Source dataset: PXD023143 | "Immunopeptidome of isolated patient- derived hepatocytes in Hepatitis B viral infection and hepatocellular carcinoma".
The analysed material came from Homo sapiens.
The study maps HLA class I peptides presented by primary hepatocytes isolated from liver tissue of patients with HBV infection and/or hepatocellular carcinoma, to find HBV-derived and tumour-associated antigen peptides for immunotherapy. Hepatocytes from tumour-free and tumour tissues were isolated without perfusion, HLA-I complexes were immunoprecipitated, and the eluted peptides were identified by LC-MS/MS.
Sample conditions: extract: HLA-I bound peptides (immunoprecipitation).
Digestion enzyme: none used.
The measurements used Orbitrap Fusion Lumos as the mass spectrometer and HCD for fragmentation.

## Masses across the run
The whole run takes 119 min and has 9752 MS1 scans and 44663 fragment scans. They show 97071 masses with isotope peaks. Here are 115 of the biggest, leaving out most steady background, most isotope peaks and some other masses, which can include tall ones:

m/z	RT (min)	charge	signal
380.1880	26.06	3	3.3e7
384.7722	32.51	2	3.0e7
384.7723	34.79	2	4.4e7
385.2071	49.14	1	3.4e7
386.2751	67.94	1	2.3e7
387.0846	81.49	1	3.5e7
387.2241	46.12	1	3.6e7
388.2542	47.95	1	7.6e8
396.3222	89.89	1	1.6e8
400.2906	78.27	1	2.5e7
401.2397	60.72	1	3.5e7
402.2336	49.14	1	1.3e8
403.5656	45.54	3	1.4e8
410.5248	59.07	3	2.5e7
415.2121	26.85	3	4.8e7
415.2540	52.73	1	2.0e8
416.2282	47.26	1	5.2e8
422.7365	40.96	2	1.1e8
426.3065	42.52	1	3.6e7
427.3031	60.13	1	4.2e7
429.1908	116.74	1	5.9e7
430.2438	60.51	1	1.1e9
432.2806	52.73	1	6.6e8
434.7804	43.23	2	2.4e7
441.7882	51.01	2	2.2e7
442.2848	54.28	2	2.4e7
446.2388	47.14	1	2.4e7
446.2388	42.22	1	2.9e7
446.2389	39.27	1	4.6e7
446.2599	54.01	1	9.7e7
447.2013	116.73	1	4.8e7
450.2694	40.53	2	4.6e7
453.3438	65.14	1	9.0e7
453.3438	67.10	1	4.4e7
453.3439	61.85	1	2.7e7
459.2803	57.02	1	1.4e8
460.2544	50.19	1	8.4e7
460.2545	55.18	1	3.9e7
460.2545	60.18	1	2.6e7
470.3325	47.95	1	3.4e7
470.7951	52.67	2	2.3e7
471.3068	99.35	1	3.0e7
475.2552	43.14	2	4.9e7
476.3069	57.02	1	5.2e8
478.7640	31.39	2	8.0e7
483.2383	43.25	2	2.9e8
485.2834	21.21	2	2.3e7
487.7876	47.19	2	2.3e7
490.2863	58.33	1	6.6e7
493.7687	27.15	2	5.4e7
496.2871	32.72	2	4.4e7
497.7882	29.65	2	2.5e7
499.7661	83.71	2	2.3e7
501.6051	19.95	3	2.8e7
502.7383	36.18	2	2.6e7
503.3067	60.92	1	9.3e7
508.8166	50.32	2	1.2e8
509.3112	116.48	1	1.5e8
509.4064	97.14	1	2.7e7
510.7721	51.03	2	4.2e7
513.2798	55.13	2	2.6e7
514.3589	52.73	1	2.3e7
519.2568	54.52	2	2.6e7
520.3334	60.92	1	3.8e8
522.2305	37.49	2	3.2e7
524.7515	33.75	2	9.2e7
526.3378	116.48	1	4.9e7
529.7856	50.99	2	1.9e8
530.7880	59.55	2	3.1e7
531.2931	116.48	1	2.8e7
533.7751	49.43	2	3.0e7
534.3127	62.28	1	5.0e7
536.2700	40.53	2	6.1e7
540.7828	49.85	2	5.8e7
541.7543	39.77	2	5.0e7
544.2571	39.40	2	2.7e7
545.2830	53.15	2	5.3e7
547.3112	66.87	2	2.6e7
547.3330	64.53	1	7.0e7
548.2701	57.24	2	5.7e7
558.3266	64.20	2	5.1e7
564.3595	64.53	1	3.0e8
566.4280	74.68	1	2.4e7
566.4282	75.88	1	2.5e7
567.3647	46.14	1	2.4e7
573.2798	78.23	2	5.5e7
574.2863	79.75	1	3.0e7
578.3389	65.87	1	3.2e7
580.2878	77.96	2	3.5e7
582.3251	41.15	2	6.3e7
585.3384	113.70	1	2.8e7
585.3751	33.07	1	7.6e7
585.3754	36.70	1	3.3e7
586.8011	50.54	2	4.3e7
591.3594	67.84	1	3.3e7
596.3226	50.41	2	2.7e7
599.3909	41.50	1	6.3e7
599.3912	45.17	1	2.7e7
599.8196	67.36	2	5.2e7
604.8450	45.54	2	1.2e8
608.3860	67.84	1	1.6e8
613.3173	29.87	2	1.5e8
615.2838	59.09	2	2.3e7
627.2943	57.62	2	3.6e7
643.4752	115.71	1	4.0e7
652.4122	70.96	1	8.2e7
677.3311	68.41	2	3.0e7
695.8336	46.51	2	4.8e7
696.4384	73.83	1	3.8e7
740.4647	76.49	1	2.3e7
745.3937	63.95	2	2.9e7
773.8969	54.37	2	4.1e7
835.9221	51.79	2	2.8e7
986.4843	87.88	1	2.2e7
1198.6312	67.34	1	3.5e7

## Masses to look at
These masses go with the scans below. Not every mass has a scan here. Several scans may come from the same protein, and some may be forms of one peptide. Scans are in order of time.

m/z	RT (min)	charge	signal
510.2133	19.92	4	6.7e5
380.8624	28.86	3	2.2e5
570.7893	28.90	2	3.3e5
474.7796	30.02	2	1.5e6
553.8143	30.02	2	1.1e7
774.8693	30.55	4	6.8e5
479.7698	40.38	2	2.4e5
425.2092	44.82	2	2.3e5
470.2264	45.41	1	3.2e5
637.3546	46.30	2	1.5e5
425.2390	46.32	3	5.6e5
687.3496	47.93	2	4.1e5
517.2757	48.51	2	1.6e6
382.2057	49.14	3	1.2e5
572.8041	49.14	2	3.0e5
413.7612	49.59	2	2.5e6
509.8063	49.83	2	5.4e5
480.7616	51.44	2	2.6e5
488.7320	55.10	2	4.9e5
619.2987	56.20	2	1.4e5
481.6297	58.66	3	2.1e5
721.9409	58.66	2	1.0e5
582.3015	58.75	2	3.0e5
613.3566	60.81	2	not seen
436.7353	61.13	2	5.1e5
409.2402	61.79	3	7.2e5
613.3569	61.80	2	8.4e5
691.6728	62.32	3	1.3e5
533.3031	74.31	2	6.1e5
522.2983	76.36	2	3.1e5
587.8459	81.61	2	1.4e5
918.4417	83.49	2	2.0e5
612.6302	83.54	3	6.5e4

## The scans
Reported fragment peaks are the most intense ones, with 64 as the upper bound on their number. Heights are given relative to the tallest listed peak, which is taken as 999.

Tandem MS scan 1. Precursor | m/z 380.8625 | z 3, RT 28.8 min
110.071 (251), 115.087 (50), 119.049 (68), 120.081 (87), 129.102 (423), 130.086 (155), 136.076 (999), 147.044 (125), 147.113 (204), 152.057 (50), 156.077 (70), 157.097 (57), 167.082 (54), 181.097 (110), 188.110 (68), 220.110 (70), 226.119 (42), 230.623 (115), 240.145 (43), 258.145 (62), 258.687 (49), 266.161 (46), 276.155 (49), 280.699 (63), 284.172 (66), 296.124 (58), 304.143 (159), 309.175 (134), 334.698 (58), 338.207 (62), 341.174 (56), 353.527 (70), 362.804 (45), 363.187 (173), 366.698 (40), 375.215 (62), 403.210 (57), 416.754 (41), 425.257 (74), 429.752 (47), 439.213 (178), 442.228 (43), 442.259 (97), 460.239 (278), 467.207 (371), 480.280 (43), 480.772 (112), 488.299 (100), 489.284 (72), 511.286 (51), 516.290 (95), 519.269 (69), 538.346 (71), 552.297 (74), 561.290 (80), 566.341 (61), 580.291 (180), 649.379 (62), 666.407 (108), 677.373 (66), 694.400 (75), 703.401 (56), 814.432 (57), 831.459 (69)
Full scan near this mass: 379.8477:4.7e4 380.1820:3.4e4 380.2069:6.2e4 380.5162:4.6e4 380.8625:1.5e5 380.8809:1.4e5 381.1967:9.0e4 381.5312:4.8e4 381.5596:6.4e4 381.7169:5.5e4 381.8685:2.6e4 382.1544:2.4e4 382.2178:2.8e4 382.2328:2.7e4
Peak assignments: y1 +K at 147.11, y2 +E at 276.16, y3 +S at 363.19, y4 +P at 460.24, y4²⁺ at 230.62, y5 +T at 561.29, b2 +RM(ox) at 304.14, b3 +Y at 467.21, b4 +L at 580.29, b5²⁺ +T at 341.17, y1-H2O at 129.10, y1-NH3 at 130.09, y2-H2O at 258.15, y4-H2O at 442.23, b2-CH4SO at 240.15, b3-CH4SO at 403.21, b4-CH4SO at 516.29, a3 at 439.21, a4 at 552.30, immonium Y at 136.08
Proposed sequence: RM(ox)YLTPSEK - 99%
Protein: Cytoplasmic FMR1-interacting protein 1 (CYFIP1, Q7L576)

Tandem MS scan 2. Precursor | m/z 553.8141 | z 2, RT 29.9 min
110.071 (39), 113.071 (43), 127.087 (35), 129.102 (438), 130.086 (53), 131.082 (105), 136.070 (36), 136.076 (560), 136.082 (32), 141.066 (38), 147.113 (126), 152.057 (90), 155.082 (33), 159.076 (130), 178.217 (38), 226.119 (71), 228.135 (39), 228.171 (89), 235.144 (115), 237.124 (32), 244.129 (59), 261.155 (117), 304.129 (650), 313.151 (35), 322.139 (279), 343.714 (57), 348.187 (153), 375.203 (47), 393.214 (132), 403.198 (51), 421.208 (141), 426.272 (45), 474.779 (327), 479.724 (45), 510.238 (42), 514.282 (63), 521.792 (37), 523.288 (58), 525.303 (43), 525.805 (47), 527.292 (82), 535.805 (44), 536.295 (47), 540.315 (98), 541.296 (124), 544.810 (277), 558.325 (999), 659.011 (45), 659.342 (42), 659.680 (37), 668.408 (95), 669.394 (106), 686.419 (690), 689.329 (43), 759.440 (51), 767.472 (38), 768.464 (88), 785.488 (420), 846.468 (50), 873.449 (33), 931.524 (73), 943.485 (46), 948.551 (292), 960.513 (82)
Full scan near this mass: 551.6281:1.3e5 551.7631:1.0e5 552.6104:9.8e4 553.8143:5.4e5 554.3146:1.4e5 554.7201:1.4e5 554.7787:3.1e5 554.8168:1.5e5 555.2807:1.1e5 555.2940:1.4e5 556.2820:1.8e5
Peak assignments: y1 +K at 147.11, y2 +N at 261.16, y3 +S at 348.19, y5 +PL at 558.33, y6 +K at 686.42, y6²⁺ at 343.71, y7 +V at 785.49, y8 +Y at 948.55, y8²⁺ at 474.78, y9²⁺ +T at 525.30, b2 +GT at 159.08, b3 +Y at 322.14, b4 +V at 421.21, b7 +KPL at 759.44, b8 +S at 846.47, b9 +N at 960.51, y1-H2O at 129.10, y1-NH3 at 130.09, y2-NH3 at 244.13, y5-H2O at 540.32, y5-NH3 at 541.30, y6-H2O at 668.41, y6-NH3 at 669.39, y7-H2O at 767.47, y7-NH3 at 768.46, y8-NH3 at 931.52, b2-H2O at 141.07, b3-H2O at 304.13, b4-H2O at 403.20, b9-NH3 at 943.49, a2 at 131.08, a4 at 393.21, parent-H2O²⁺ at 544.81, int(VK) at 228.17, int(KPLS) at 426.27, immonium Y at 136.08, y9²⁺ M+1 at 525.81
Proposed sequence: GTYVKPLSNK - 99%
Protein: Peroxisomal acyl-coenzyme A oxidase 1 (ACOX1, Q15067)

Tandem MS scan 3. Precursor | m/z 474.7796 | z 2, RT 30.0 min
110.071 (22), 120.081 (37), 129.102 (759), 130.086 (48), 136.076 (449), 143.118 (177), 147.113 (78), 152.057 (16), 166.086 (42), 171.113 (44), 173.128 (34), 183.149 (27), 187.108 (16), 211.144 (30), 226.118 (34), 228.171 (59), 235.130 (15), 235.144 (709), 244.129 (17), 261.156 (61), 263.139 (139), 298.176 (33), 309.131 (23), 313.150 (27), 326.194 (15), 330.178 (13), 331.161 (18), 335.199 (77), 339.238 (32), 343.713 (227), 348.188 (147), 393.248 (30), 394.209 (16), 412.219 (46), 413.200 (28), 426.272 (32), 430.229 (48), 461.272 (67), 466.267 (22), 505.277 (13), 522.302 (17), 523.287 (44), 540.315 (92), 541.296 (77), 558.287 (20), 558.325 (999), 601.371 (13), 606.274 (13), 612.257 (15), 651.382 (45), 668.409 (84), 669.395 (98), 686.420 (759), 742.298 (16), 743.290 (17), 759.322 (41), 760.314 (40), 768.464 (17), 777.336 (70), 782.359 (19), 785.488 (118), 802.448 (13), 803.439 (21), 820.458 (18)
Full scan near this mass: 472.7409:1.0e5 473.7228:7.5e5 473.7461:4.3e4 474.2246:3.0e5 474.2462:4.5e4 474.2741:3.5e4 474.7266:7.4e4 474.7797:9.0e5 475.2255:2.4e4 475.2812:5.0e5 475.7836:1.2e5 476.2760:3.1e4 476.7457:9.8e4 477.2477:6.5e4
Compared with scan 2, the neutral mass is about 158.07 Da lighter. Recurring here: scan 2's y1, y2, y3, y5, y6, y6²⁺ and y7. Moved by the same mass: that scan's b4 to 263.14 (b2 here), b7 to 601.37 (b5 here), b9 to 802.45 (b7 here).
Peak assignments: y1 +K at 147.11, y2 +N at 261.16, y3 +S at 348.19, y4 +L at 461.27, y5 +P at 558.33, y6 +K at 686.42, y6²⁺ at 343.71, y7 +V at 785.49, y7²⁺ at 393.25, b2 +YV at 263.14, b5 +KPL at 601.37, b7 +SN at 802.45, y1-H2O at 129.10, y1-NH3 at 130.09, y2-NH3 at 244.13, y3-H2O at 330.18, y3-NH3 at 331.16, y5-H2O at 540.32, y5-NH3 at 541.30, y6-H2O at 668.41, y6-NH3 at 669.40, y6-NH3²⁺ at 335.20, y7-NH3 at 768.46, a2 at 235.14, parent-NH3²⁺ at 466.27, int(PL-CO) at 183.15, int(PL) at 211.14, int(VK) at 228.17, int(PLS) at 298.18, int(KPL) at 339.24, int(PLSN) at 412.22, int(KPLS) at 426.27, immonium Y at 136.08
Proposed sequence: YVKPLSNK - 99%
Protein: Peroxisomal acyl-coenzyme A oxidase 1 (ACOX1, Q15067)

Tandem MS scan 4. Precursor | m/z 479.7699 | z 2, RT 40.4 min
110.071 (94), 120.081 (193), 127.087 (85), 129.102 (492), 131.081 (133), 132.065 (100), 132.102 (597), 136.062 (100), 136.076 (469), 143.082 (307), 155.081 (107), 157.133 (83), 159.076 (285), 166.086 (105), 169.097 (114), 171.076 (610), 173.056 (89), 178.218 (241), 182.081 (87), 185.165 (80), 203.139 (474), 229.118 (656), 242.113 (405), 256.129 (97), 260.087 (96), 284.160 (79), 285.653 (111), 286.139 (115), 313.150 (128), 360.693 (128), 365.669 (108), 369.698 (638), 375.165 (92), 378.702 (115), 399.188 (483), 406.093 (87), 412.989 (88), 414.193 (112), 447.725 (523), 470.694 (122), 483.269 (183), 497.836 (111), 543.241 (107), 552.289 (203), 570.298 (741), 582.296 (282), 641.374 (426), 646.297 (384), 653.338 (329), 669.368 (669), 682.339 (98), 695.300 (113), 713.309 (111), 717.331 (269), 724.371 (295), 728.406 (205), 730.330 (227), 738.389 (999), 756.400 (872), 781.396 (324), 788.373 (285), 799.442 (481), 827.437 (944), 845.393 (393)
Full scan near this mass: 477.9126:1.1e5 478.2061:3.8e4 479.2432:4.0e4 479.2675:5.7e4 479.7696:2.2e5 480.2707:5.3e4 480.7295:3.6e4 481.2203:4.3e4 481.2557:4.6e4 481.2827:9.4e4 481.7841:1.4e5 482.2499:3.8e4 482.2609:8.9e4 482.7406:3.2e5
Peak assignments: y1 +L at 132.10, y2 +A at 203.14, b5 at 483.27, b6 +S at 570.30, b6²⁺ at 285.65, b7 +V at 669.37, b8 +S at 756.40, b8²⁺ at 378.70, b9 +A at 827.44, b6-H2O at 552.29, b8-H2O at 738.39, b8-H2O²⁺ at 369.70, a7 at 641.37, a8 at 728.41, a9 at 799.44, int(PAS) at 256.13
Proposed sequence: RPASASVSAL - 90%

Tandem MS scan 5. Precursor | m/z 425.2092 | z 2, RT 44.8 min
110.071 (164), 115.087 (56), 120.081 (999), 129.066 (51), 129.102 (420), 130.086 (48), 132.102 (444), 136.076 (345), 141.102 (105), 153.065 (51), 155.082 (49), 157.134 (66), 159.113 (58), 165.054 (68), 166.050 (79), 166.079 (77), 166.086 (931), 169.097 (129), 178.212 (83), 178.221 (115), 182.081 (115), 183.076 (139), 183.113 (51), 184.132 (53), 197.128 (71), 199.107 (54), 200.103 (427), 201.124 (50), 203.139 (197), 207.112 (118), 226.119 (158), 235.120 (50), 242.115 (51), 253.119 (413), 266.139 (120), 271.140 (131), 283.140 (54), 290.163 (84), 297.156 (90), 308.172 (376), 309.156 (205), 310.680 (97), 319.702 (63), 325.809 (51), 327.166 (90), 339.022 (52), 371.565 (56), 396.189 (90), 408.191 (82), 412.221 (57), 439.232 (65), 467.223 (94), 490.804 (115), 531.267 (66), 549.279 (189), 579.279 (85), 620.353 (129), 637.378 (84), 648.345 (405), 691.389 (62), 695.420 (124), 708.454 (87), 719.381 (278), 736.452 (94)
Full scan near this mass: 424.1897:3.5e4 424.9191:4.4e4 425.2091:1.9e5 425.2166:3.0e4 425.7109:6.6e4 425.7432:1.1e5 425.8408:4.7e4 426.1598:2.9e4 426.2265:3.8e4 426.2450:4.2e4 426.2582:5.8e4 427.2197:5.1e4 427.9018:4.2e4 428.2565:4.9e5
Peak assignments: y1 +F at 166.09, y2 +S at 253.12, y6 at 579.28, b2 +AQ at 200.10, b3 +A at 271.14, b5 +PA at 439.23, b2-NH3 at 183.08, int(PAG) at 226.12, int(QAP) at 297.16, int(PAGT) at 327.17, immonium F at 120.08
Proposed sequence: AQAPAGTSF - 98%
Protein: Ankyrin repeat and KH domain-containing protein 1 (ANKHD1, Q8IWZ3)

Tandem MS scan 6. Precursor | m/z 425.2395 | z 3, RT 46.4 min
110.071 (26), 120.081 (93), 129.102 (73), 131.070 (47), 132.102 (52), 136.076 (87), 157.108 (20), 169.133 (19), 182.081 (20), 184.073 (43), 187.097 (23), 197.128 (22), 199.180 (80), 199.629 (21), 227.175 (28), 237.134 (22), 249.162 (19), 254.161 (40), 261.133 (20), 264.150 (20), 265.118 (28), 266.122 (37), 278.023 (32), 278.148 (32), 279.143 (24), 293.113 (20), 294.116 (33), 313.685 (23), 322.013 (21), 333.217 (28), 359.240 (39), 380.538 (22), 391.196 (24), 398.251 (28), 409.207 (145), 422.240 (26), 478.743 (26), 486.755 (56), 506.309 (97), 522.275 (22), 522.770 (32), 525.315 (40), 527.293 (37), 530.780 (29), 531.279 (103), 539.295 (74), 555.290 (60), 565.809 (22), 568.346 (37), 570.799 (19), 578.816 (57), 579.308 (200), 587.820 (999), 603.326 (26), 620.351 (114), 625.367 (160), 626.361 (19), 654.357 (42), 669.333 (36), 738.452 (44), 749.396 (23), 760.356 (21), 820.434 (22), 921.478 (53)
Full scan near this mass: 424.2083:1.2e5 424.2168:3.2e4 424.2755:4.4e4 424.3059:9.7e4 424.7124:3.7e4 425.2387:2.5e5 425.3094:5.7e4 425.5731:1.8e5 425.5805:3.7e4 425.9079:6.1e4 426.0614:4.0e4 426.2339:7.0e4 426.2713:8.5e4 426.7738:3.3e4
Peak assignments: y1 +L at 132.10, y3 +RA at 359.24, y4 +F at 506.31, y5 +N at 620.35, y6 +E at 749.40, y7 +A at 820.43, y8 +T at 921.48, y9²⁺ +R at 539.30, y10²⁺ +P at 587.82, b2 +VP at 197.13, b5 +RTA at 525.32, b6 +E at 654.36, y5-NH3 at 603.33, y9-NH3²⁺ at 530.78, y10-H2O²⁺ at 578.82, y10-NH3²⁺ at 579.31, a2 at 169.13, a6 at 626.36, int(PR) at 254.16, int(PRTAE) at 555.29, int(PRTAEN) at 669.33, immonium F at 120.08
Proposed sequence: VPRTAENFRAL - 99%
Protein: E3 SUMO-protein ligase RanBP2 (RANBP2, P49792)

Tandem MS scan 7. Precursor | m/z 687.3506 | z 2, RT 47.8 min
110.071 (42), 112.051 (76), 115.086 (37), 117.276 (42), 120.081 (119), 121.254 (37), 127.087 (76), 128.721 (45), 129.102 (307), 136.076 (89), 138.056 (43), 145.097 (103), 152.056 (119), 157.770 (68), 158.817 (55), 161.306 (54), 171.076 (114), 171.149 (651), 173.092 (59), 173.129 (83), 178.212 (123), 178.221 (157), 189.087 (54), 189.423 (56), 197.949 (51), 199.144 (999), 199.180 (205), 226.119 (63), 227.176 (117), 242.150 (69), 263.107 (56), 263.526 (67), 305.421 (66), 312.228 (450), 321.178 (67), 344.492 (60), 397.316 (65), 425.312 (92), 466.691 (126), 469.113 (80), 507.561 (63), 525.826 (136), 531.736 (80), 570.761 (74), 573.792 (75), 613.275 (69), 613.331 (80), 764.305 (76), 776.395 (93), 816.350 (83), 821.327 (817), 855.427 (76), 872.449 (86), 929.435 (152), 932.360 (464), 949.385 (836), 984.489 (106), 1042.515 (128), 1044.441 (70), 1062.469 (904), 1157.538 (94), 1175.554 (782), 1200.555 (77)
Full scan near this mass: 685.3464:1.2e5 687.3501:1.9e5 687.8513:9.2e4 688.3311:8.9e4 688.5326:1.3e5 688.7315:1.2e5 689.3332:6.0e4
Peak assignments: y6 at 764.31, y7 +G at 821.33, y8 +Q at 949.39, y9 +L at 1062.47, y9²⁺ at 531.74, y10 +L at 1175.55, b2 +VV at 199.14, b3 +L at 312.23, b4 +L at 425.31, y8-NH3 at 932.36, y10-H2O at 1157.54, a2 at 171.15, a4 at 397.32, int(LL-CO) at 199.18, int(LL) at 227.18, int(LQ) at 242.15
Proposed sequence: VVLLQGTREEDD - 90%
Protein: Annexin A6 (ANXA6, P08133)

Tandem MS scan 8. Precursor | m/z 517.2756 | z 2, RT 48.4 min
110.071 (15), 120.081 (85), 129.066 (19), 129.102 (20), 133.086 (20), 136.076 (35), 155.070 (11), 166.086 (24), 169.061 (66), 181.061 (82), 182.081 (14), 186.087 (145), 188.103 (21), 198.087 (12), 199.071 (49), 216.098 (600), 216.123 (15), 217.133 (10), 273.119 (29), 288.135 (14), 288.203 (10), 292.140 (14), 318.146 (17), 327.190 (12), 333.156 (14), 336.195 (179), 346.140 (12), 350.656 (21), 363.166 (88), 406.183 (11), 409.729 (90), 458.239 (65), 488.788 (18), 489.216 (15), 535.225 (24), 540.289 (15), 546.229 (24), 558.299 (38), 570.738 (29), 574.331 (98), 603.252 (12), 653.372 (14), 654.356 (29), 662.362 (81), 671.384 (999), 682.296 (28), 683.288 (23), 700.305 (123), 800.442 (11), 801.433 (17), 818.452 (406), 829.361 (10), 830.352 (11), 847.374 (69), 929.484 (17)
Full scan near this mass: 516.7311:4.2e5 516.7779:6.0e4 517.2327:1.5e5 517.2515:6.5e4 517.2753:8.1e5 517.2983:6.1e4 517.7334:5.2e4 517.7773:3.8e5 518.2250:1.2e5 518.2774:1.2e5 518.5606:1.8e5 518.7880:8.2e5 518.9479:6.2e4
Peak assignments: y2 +RL at 288.20, y5 +GTQ at 574.33, y6 +P at 671.38, y6²⁺ at 336.20, y7 +F at 818.45, y7²⁺ at 409.73, b2 +SQ at 216.10, b3 +F at 363.17, y6-H2O at 653.37, y6-NH3 at 654.36, y6-H2O²⁺ at 327.19, y7-H2O at 800.44, y7-NH3 at 801.43, y8-NH3 at 929.48, b2-H2O at 198.09, b2-NH3 at 199.07, b3-NH3 at 346.14, a2 at 188.10, int(PGTQR) at 540.29, immonium F at 120.08
Proposed sequence: SQFPGTQRL - 99%
Protein: Selenocysteine lyase (SCLY, Q96I15)

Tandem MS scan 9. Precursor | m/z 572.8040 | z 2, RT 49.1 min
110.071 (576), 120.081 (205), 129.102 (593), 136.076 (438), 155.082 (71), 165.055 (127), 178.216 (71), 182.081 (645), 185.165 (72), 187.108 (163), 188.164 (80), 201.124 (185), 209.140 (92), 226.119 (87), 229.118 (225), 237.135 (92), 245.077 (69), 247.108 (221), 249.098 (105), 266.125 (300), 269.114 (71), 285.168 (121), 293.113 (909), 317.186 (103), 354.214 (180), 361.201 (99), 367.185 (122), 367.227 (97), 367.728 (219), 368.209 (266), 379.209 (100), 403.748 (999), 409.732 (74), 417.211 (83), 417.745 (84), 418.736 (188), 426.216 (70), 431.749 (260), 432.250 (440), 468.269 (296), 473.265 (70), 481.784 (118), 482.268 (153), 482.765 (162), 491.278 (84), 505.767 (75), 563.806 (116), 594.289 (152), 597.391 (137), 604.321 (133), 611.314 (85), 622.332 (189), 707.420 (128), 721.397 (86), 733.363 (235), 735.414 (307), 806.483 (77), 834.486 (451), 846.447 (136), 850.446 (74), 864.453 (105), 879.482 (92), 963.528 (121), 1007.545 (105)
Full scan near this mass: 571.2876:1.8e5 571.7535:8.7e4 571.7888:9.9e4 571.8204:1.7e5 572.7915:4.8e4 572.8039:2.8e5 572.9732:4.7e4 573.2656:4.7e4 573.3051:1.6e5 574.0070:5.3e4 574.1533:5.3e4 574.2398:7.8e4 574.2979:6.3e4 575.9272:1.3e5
Peak assignments: y1 +Y at 182.08, y7 at 879.48, y8 +Q at 1007.55, b2 +HQ at 266.13, b3 +L at 379.21, b5 +KD at 622.33, b6 +I at 735.41, b6²⁺ at 368.21, b7 +V at 834.49, b7²⁺ at 417.75, b8 +E at 963.53, b8²⁺ at 482.27, y2-H2O at 293.11, b2-NH3 at 249.10, b3-H2O at 361.20, b5-H2O at 604.32, b8-H2O²⁺ at 473.27, a6 at 707.42, a7 at 806.48, int(DI-CO) at 201.12, int(DI) at 229.12, immonium H at 110.07, immonium Y at 136.08
Proposed sequence: HQLKDIVEY - 99%
Protein: Cytoplasmic FMR1-interacting protein 1 (CYFIP1, Q7L576)

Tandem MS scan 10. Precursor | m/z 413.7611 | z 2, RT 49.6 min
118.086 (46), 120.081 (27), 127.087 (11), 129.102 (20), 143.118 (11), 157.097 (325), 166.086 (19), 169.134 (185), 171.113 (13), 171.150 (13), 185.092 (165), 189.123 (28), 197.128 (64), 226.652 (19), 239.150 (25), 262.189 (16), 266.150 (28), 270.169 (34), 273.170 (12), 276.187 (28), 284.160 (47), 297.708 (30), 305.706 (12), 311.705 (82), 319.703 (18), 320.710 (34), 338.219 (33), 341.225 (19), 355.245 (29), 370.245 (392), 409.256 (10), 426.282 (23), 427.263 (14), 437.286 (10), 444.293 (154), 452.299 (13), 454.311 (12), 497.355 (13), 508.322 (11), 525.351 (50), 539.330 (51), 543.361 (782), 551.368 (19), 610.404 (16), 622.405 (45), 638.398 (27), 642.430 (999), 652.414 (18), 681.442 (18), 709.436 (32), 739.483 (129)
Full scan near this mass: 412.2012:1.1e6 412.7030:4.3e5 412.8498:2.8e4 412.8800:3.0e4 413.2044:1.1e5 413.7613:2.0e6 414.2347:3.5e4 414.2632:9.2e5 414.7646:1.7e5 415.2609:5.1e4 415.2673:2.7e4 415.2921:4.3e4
Peak assignments: y1 +V at 118.09, y2 +A at 189.12, y4 +RV at 444.29, y5 +V at 543.36, y6 +V at 642.43, y7 +P at 739.48, y7²⁺ at 370.25, b2 +SP at 185.09, b3 +V at 284.16, b5 +VR at 539.33, b5²⁺ at 270.17, b6 +V at 638.40, b6²⁺ at 319.70, b7 +A at 709.44, y2-H2O at 171.11, y4-H2O at 426.28, y4-NH3 at 427.26, b3-H2O at 266.15, a2 at 157.10, a6 at 610.40, a7 at 681.44, int(PV-CO) at 169.13, int(PV) at 197.13, int(VVR) at 355.25, int(PVVR) at 452.30, int(VVRV) at 454.31, int(PVVRV) at 551.37, int(PVVRVA) at 622.41
Proposed sequence: SPVVRVAV - 99%
Protein: Elongation factor 2 (EEF2, P13639)

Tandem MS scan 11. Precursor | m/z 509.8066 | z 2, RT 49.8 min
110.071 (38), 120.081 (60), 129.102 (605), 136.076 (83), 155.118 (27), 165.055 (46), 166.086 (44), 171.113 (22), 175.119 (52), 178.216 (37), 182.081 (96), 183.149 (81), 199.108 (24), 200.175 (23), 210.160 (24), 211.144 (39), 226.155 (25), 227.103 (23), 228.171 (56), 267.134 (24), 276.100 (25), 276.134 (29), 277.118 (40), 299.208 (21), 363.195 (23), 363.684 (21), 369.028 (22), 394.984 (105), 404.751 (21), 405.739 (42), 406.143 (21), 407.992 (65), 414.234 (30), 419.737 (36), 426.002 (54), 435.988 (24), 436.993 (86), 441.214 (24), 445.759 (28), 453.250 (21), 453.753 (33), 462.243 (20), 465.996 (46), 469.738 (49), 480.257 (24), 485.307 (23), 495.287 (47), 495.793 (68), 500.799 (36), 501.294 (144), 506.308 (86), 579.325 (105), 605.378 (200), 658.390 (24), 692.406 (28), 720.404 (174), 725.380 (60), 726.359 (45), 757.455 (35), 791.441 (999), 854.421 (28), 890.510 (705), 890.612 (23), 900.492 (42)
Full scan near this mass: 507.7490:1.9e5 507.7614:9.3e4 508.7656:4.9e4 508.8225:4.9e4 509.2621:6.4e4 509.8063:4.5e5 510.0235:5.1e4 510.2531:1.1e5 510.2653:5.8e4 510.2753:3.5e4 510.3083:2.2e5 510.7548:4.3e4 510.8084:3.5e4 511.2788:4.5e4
Peak assignments: y1 +R at 175.12, y4 +FLA at 506.31, y5 +V at 605.38, y6 +D at 720.40, y7 +A at 791.44, y8 +V at 890.51, y8²⁺ at 445.76, b2 +KV at 228.17, b3 +A at 299.21, b4 +D at 414.23, b2-H2O at 210.16, b2-NH3 at 211.14, b4-NH3²⁺ at 199.11, a2 at 200.18, parent-H2O²⁺ at 500.80, parent-NH3²⁺ at 501.29, int(VA) at 171.11, immonium F at 120.08
Proposed sequence: KVADVFLAR - 99%
Protein: FYVE, RhoGEF and PH domain-containing protein 5 (FGD5, Q6ZNL6)

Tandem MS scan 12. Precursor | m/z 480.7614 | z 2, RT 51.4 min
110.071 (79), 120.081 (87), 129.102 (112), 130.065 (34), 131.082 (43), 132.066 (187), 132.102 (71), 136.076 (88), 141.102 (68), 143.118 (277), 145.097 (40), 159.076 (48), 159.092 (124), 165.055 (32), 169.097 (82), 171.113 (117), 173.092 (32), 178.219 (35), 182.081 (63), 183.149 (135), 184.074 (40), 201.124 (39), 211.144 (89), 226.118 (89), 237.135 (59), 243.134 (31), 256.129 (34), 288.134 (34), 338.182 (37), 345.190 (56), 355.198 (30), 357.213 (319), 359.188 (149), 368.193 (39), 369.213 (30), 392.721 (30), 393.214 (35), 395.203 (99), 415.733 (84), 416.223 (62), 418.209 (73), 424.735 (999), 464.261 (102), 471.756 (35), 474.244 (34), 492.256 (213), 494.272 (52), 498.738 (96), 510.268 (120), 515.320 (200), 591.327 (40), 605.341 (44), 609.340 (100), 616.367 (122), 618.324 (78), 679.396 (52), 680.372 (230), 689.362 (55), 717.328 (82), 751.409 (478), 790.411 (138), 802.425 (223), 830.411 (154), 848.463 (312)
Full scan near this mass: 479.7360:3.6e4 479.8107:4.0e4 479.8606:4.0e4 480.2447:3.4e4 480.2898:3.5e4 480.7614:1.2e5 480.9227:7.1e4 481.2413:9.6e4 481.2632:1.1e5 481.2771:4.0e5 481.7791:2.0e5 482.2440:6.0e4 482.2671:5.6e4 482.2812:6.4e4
Peak assignments: y1 +Y at 182.08, y3 +HV at 418.21, y5 +SI at 618.32, y6 +A at 689.36, y7 +T at 790.41, b2 +AV at 171.11, b7 at 680.37, a2 at 143.12, parent-H2O²⁺ at 471.76, immonium H at 110.07, immonium Y at 136.08
Proposed sequence: AVTASIHVY - 99%
Protein: DNA polymerase delta subunit 3 (POLD3, Q15054)
Probable second peptide in the scan: LPASVHPQL, 2+, precursor 481.28. Ions: y1 at 132.10, b2 at 211.14, y3 at 357.21, b4 at 369.21, y4 at 494.27, b6 at 605.34, y7 at 751.41, y8 at 848.46

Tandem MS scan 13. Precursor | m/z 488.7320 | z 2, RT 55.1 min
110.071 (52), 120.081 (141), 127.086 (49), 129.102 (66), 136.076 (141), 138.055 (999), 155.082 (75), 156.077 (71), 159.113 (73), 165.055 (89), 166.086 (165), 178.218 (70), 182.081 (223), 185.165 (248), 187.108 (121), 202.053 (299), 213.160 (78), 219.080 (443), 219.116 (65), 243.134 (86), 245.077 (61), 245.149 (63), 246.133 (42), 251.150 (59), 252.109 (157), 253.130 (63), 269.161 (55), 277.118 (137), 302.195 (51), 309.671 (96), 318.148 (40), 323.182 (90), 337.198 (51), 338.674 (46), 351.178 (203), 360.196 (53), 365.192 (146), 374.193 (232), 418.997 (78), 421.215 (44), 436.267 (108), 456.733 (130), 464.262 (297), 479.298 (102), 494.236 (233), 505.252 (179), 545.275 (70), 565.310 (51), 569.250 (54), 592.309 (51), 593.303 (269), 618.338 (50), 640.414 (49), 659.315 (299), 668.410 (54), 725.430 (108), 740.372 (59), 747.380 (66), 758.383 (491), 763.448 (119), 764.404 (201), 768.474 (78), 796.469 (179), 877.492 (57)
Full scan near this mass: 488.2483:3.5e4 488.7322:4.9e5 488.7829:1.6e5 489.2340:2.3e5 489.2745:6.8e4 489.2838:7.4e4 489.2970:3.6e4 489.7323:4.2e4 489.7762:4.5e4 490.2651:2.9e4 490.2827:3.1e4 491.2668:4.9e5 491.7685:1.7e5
Peak assignments: y1 +F at 166.09, y4 +HLE at 545.28, y6 +GG at 659.32, y7 +V at 758.38, b2 +AM(ox) at 219.08, b3 +V at 318.15, b6 +GGH at 569.25, y2-H2O at 277.12, y7-H2O at 740.37, b2-CH4SO at 155.08, b6-CH4SO at 505.25, b7-CH4SO at 618.34, b8-CH4SO at 747.38, parent-CH4SO²⁺ at 456.73, int(GGH) at 252.11, int(VGGH) at 351.18, int(GGHL) at 365.19, immonium H at 110.07, immonium F at 120.08
Proposed sequence: AM(ox)VGGHLEF - 99%
Protein: Basement membrane-specific heparan sulfate proteoglycan core protein (HSPG2, P98160)

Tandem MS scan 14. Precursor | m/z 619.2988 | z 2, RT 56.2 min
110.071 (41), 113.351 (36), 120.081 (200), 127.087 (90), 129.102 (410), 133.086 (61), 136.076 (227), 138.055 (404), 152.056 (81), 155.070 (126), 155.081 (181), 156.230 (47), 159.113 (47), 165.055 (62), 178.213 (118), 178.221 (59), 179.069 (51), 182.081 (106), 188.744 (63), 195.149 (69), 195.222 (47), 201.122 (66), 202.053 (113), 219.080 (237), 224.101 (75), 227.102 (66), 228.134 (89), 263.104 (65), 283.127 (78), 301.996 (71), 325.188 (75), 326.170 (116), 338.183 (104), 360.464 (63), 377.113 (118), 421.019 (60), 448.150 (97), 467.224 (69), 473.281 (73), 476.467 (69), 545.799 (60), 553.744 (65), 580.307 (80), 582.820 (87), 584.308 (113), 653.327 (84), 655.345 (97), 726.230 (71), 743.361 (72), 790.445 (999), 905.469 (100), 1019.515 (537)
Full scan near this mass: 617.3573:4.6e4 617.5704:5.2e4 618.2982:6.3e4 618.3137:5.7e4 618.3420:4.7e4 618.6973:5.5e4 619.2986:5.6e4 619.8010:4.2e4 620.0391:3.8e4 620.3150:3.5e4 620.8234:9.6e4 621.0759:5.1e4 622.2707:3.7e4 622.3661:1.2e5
Peak assignments: y1 +Y at 182.08, y2 +R at 338.18, y3 +E at 467.22, y4 +L at 580.31, y6 +PL at 790.45, y7 +D at 905.47, y8 +N at 1019.52, b2 +AM(ox) at 219.08, b4 +ND at 448.15, b2-CH4SO at 155.08, int(DPL) at 326.17, int(M(ox)ND) at 377.11, immonium Y at 136.08
Proposed sequence: AM(ox)NDPLLERY - 99%
Protein: ATP-dependent RNA helicase DHX15 (DHX15, O43143)

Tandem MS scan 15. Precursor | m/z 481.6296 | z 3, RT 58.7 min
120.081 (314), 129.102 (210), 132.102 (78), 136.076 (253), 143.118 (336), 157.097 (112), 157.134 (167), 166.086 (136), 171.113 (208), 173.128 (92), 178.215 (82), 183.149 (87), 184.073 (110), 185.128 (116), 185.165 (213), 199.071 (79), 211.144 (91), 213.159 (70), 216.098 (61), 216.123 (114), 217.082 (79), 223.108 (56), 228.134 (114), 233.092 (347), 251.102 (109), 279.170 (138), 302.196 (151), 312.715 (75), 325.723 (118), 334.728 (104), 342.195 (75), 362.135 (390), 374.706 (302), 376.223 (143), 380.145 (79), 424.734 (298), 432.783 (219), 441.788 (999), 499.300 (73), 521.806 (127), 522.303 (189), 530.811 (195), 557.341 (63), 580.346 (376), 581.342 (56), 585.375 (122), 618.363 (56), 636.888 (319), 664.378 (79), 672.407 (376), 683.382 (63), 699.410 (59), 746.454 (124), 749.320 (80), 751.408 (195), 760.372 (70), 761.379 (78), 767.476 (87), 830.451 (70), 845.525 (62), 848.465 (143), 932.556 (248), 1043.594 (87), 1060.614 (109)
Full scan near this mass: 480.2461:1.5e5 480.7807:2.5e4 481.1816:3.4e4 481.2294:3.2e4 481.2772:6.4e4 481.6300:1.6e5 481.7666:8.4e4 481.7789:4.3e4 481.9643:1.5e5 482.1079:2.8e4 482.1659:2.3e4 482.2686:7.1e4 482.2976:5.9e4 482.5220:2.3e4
Peak assignments: y1 +F at 166.09, y2 +L at 279.17, y3 +P at 376.22, y5 +NK at 618.36, y6 +K at 746.45, y7 +V at 845.53, y8 +S at 932.56, y9 +Q at 1060.61, y9²⁺ at 530.81, y10²⁺ +V at 580.35, y11²⁺ +I at 636.89, y12²⁺ +A at 672.41, b2 +VA at 171.11, y9-NH3 at 1043.59, y9-H2O²⁺ at 521.81, y9-NH3²⁺ at 522.30, a2 at 143.12, immonium F at 120.08
Proposed sequence: VAIVQSVKNKPLF - 99%
Protein: Annexin A6 (ANXA6, P08133)

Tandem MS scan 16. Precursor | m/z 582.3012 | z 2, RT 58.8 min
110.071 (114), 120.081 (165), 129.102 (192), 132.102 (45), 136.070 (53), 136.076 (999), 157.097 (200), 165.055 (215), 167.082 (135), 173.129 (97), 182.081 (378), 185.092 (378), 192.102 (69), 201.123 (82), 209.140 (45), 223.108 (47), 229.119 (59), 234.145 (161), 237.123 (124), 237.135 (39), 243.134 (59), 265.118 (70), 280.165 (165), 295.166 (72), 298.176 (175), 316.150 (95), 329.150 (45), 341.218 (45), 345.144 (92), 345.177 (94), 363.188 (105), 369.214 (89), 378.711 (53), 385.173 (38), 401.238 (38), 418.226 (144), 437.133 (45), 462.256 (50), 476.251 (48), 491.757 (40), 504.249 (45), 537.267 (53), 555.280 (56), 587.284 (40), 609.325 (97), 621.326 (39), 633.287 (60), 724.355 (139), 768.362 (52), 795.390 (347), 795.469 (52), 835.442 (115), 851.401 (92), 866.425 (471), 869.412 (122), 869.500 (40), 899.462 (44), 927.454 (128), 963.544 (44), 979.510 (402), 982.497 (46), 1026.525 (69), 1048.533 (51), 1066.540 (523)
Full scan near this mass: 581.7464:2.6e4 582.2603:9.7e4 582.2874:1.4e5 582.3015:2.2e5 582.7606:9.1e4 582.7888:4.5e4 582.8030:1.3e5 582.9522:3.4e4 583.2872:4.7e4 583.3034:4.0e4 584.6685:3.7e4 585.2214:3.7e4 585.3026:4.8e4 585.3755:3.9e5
Peak assignments: y2 +SK at 234.15, y3 +E at 363.19, y4 +V at 462.26, y5 +F at 609.33, y6 +D at 724.36, y7 +A at 795.39, y8 +A at 866.43, y9 +L at 979.51, y10 +S at 1066.54, b2 +PS at 185.09, b3 +L at 298.18, b4 +A at 369.21, b6 +AD at 555.28, y1-H2O at 129.10, y3-H2O at 345.18, y10-H2O at 1048.53, b2-H2O at 167.08, b3-H2O at 280.17, b6-H2O at 537.27, a2 at 157.10, a4 at 341.22, int(SL-CO) at 173.13, int(SL) at 201.12, int(VE) at 229.12, int(VES) at 316.15, immonium F at 120.08
Proposed sequence: PSLAADFVESK - 99%
Protein: Albumin (ALB, P02768)

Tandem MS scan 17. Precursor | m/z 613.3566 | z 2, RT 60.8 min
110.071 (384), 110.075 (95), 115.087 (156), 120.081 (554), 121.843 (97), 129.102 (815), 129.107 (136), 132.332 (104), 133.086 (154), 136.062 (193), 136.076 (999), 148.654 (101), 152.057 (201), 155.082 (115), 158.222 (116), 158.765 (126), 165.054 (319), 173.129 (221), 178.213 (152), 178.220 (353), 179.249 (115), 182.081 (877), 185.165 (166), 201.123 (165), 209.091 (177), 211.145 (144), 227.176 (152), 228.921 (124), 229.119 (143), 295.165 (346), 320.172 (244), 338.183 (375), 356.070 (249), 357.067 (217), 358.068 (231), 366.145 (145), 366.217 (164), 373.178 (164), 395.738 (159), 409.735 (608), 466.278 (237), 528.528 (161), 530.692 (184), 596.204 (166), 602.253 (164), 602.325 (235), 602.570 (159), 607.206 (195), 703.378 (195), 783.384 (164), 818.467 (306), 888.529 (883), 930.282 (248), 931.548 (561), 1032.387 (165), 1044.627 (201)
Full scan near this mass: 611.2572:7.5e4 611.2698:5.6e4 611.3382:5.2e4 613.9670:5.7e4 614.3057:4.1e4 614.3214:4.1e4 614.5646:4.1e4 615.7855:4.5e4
Peak assignments: y1 +Y at 182.08, y2 +L at 295.17, y7 at 888.53, b2 +SL at 201.12, b3 +H at 338.18, b7 at 818.47, b7²⁺ at 409.74, b8 +I at 931.55, b8²⁺ at 466.28, b9 +L at 1044.63, b3-H2O at 320.17, a2 at 173.13, int(LI) at 227.18, immonium H at 110.07, immonium Y at 136.08
Proposed sequence: SLHPRNLILY - 98%
Protein: Fibrinogen gamma chain (FGG, P02679)

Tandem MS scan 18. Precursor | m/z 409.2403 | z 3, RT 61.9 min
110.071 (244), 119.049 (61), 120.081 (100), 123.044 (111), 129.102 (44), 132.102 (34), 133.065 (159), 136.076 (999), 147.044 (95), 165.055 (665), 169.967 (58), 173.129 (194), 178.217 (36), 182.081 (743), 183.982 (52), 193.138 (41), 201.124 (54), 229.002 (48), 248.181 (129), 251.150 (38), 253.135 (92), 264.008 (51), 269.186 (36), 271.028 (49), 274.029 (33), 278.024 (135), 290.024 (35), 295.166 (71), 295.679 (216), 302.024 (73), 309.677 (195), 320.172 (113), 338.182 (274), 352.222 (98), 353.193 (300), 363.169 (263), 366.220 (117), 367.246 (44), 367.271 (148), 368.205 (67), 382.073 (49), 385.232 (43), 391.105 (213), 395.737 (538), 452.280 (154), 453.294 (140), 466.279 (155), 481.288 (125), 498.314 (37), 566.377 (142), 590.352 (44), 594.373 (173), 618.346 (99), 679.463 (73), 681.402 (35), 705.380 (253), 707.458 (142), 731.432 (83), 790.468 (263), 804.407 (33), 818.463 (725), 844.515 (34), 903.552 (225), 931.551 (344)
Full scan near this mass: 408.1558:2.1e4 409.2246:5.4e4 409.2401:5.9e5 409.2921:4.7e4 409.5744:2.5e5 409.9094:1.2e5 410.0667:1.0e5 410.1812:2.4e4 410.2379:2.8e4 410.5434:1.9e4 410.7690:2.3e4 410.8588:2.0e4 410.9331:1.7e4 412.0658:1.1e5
The same neutral mass as scan 17, in a different charge state. The peaks in common include scan 17's b2, b3, b7, b8, b8²⁺, y1 and y2.
Peak assignments: y1 +Y at 182.08, y2 +L at 295.17, b2 +SL at 201.12, b3 +H at 338.18, b6 +PRN at 705.38, b6²⁺ at 353.19, b7 +L at 818.46, b8 +I at 931.55, b8²⁺ at 466.28, y5-NH3 at 618.35, b3-H2O at 320.17, a2 at 173.13, a7 at 790.47, a8 at 903.55, int(LH) at 251.15, int(PRN) at 368.21, int(PRNL) at 481.29, int(PRNLI) at 594.37, int(PRNLIL) at 707.46, immonium H at 110.07, immonium Y at 136.08
Proposed sequence: SLHPRNLILY - 99%
Protein: Fibrinogen gamma chain (FGG, P02679)

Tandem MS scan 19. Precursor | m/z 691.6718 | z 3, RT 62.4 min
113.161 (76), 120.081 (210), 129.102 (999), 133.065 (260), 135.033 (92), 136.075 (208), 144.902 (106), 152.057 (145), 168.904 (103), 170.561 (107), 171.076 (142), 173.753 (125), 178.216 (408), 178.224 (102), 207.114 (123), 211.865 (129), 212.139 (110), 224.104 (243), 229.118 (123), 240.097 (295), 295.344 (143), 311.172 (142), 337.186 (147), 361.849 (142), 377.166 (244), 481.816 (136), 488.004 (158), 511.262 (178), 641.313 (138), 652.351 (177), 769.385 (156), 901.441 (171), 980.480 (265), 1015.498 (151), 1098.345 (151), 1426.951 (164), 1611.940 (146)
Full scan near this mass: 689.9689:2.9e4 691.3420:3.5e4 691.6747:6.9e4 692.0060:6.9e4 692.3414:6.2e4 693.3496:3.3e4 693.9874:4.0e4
Peak assignments: no assignments
Proposed sequence: no reliable match

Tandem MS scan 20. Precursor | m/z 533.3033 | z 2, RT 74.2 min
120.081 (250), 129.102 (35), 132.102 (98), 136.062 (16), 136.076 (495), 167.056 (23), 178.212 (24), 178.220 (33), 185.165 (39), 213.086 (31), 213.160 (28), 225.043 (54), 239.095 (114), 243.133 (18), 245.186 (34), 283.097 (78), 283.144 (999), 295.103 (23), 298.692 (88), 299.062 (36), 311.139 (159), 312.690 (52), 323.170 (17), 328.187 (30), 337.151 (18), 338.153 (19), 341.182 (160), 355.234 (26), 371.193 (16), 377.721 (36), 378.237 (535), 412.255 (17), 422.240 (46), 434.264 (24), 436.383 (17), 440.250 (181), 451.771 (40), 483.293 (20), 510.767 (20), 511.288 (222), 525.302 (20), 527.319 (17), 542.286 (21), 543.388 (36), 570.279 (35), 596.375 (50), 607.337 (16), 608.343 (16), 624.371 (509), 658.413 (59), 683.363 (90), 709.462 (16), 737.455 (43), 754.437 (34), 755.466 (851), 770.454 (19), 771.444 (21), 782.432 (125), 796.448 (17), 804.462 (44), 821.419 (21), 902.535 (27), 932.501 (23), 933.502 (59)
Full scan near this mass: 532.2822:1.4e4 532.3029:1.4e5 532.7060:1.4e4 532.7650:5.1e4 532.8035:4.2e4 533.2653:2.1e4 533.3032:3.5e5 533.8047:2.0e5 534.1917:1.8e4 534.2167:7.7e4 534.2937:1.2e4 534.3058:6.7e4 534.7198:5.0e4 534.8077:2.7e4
Peak assignments: y1 +L at 132.10, y2 +L at 245.19, y5 +KVA at 543.39, y6 +D at 658.41, y7 +P at 755.47, y7²⁺ at 378.24, y8 +F at 902.54, y8²⁺ at 451.77, b2 +YF at 311.14, b7 at 821.42, y7-H2O at 737.46, a2 at 283.14, int(PD) at 213.09, int(PDK) at 341.18, int(PDKV) at 440.25, int(PDKVA) at 511.29, int(PDKVAL) at 624.37, immonium F at 120.08, immonium Y at 136.08
Proposed sequence: YFPDKVALL - 99%
Protein: Transmembrane protein 41A (TMEM41A, Q96HV5)

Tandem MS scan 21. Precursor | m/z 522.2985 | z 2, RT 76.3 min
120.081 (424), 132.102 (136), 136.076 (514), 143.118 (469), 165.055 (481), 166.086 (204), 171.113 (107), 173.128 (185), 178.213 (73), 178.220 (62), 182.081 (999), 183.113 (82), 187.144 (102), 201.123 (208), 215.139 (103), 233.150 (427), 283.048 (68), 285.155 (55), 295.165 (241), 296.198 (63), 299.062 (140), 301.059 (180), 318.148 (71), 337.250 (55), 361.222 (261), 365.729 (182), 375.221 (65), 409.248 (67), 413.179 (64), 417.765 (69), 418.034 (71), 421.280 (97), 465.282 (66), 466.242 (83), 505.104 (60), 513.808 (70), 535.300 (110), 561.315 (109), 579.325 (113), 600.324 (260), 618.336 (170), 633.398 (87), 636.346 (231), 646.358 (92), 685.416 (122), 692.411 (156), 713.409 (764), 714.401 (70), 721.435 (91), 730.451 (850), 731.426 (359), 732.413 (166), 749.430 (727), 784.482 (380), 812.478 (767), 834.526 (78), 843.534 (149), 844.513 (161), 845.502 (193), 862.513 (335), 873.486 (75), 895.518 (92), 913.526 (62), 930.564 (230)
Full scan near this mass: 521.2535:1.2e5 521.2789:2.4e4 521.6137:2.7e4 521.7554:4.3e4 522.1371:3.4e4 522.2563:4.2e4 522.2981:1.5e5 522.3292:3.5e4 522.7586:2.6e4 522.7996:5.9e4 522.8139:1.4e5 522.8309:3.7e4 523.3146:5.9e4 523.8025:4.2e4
Peak assignments: y1 +Y at 182.08, y2 +L at 295.17, y5 +HTL at 646.36, y7 +NL at 873.49, b2 +GL at 171.11, b3 +N at 285.16, b5 +LH at 535.30, b6 +T at 636.35, b7 +L at 749.43, b7²⁺ at 375.22, b8 +L at 862.51, b6-H2O at 618.34, b7-H2O at 731.43, b8-H2O at 844.51, a2 at 143.12, a7 at 721.44, a8 at 834.53, int(LHTL) at 465.28, int(NLHT) at 466.24, immonium Y at 136.08
Proposed sequence: GLNLHTLLY - 99%
Protein: Basement membrane-specific heparan sulfate proteoglycan core protein (HSPG2, P98160)

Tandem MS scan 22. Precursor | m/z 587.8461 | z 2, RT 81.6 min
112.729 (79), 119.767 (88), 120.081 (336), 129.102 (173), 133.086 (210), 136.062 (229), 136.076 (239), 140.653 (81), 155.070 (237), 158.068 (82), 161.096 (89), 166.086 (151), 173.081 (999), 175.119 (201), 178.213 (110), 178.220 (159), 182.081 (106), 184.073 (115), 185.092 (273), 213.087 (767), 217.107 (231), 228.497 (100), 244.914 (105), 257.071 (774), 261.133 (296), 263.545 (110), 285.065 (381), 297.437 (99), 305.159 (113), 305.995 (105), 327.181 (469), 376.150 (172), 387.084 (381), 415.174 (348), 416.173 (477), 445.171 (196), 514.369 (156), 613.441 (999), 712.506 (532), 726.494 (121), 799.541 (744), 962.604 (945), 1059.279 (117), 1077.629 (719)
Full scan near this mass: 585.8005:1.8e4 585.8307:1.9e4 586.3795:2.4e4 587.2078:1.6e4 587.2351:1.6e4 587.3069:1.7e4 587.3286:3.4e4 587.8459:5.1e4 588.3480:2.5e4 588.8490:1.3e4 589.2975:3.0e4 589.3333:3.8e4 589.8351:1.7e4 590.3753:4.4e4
Peak assignments: y1 +R at 175.12, y4 +LLL at 514.37, y5 +V at 613.44, y6 +V at 712.51, y7 +S at 799.54, y8 +Y at 962.60, y9 +D at 1077.63, b2 +PD at 213.09, b3 +Y at 376.15, b4-H2O at 445.17, a2 at 185.09, immonium Y at 136.08
Proposed sequence: PDYSVVLLLR - 99%
Protein: Albumin (ALB, P02768)

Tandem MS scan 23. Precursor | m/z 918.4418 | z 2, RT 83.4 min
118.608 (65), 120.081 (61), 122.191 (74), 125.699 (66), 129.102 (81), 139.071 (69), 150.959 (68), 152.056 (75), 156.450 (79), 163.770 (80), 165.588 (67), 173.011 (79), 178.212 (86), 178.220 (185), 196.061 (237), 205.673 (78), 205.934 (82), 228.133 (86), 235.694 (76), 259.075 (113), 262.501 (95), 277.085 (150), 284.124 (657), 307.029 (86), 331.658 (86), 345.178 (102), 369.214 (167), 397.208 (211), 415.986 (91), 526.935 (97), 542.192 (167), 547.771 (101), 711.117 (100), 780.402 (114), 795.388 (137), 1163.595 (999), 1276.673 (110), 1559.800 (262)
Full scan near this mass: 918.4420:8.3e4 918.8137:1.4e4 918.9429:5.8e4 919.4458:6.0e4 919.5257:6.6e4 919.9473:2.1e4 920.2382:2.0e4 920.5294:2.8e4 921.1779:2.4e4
Peak assignments: y7 at 795.39, y11 at 1163.60, y12 +L at 1276.67, y15 +PAD at 1559.80, y15²⁺ at 780.40, b2 +EM(ox) at 277.09, y1-H2O at 129.10, y3-H2O at 345.18, b2-H2O at 259.08, b5-H2O at 542.19, int(PAD) at 284.12, int(PSLA) at 369.21, int(PADL) at 397.21, immonium F at 120.08
Proposed sequence: EM(ox)PADLPSLAADFVESK - 90%
Protein: Albumin (ALB, P02768)

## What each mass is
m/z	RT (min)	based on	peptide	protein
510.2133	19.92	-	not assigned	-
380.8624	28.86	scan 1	RM(ox)YLTPSEK	CYFIP1
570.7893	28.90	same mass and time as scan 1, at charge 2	RM(ox)YLTPSEK	CYFIP1
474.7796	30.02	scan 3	YVKPLSNK	ACOX1
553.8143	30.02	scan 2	GTYVKPLSNK	ACOX1
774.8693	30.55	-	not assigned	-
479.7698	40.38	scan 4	RPASASVSAL	-
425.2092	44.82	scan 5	AQAPAGTSF	ANKHD1
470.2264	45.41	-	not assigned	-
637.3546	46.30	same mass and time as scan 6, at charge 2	VPRTAENFRAL	RANBP2
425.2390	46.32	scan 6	VPRTAENFRAL	RANBP2
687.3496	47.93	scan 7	VVLLQGTREEDD	ANXA6
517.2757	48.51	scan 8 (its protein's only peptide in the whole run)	SQFPGTQRL	SCLY (rests on one peptide)
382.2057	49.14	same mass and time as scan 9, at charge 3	HQLKDIVEY	CYFIP1
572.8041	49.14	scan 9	HQLKDIVEY	CYFIP1
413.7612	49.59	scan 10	SPVVRVAV	EEF2
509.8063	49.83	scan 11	KVADVFLAR	FGD5
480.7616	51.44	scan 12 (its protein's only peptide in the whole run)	AVTASIHVY	POLD3 (rests on one peptide)
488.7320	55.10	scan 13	AM(ox)VGGHLEF	HSPG2
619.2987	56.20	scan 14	AM(ox)NDPLLERY	DHX15
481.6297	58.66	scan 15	VAIVQSVKNKPLF	ANXA6
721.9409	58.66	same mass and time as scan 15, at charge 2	VAIVQSVKNKPLF	ANXA6
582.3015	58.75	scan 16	PSLAADFVESK	ALB
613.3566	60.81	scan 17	SLHPRNLILY	FGG
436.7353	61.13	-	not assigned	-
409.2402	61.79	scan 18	SLHPRNLILY	FGG
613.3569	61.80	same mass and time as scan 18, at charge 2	SLHPRNLILY	FGG
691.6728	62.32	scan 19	not assigned	-
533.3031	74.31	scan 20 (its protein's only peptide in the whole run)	YFPDKVALL	TMEM41A (rests on one peptide)
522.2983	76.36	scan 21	GLNLHTLLY	HSPG2
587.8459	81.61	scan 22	PDYSVVLLLR	ALB
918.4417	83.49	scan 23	EM(ox)PADLPSLAADFVESK	ALB
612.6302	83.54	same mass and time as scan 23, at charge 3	EM(ox)PADLPSLAADFVESK	ALB

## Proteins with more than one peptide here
- Scans 1 and 9: 2 peptides of Cytoplasmic FMR1-interacting protein 1 (CYFIP1, Q7L576). These scans cover residues 252-260 and 978-986 of its 1253 residues.
- Scans 2 and 3: 2 peptides of Peroxisomal acyl-coenzyme A oxidase 1 (ACOX1, Q15067). These scans cover residues 263-272 of its 660 residues.
- Scans 7 and 15: 2 peptides of Annexin A6 (ANXA6, P08133). These scans cover residues 159-170 and 591-603 of its 673 residues.
- Scans 13 and 21: 2 peptides of Basement membrane-specific heparan sulfate proteoglycan core protein (HSPG2, P98160). These scans cover residues 3983-3991 and 4045-4053 of its 4391 residues.
- Scans 16, 22 and 23: 3 peptides of Albumin (ALB, P02768). These scans cover residues 321-337 and 363-372 of its 609 residues.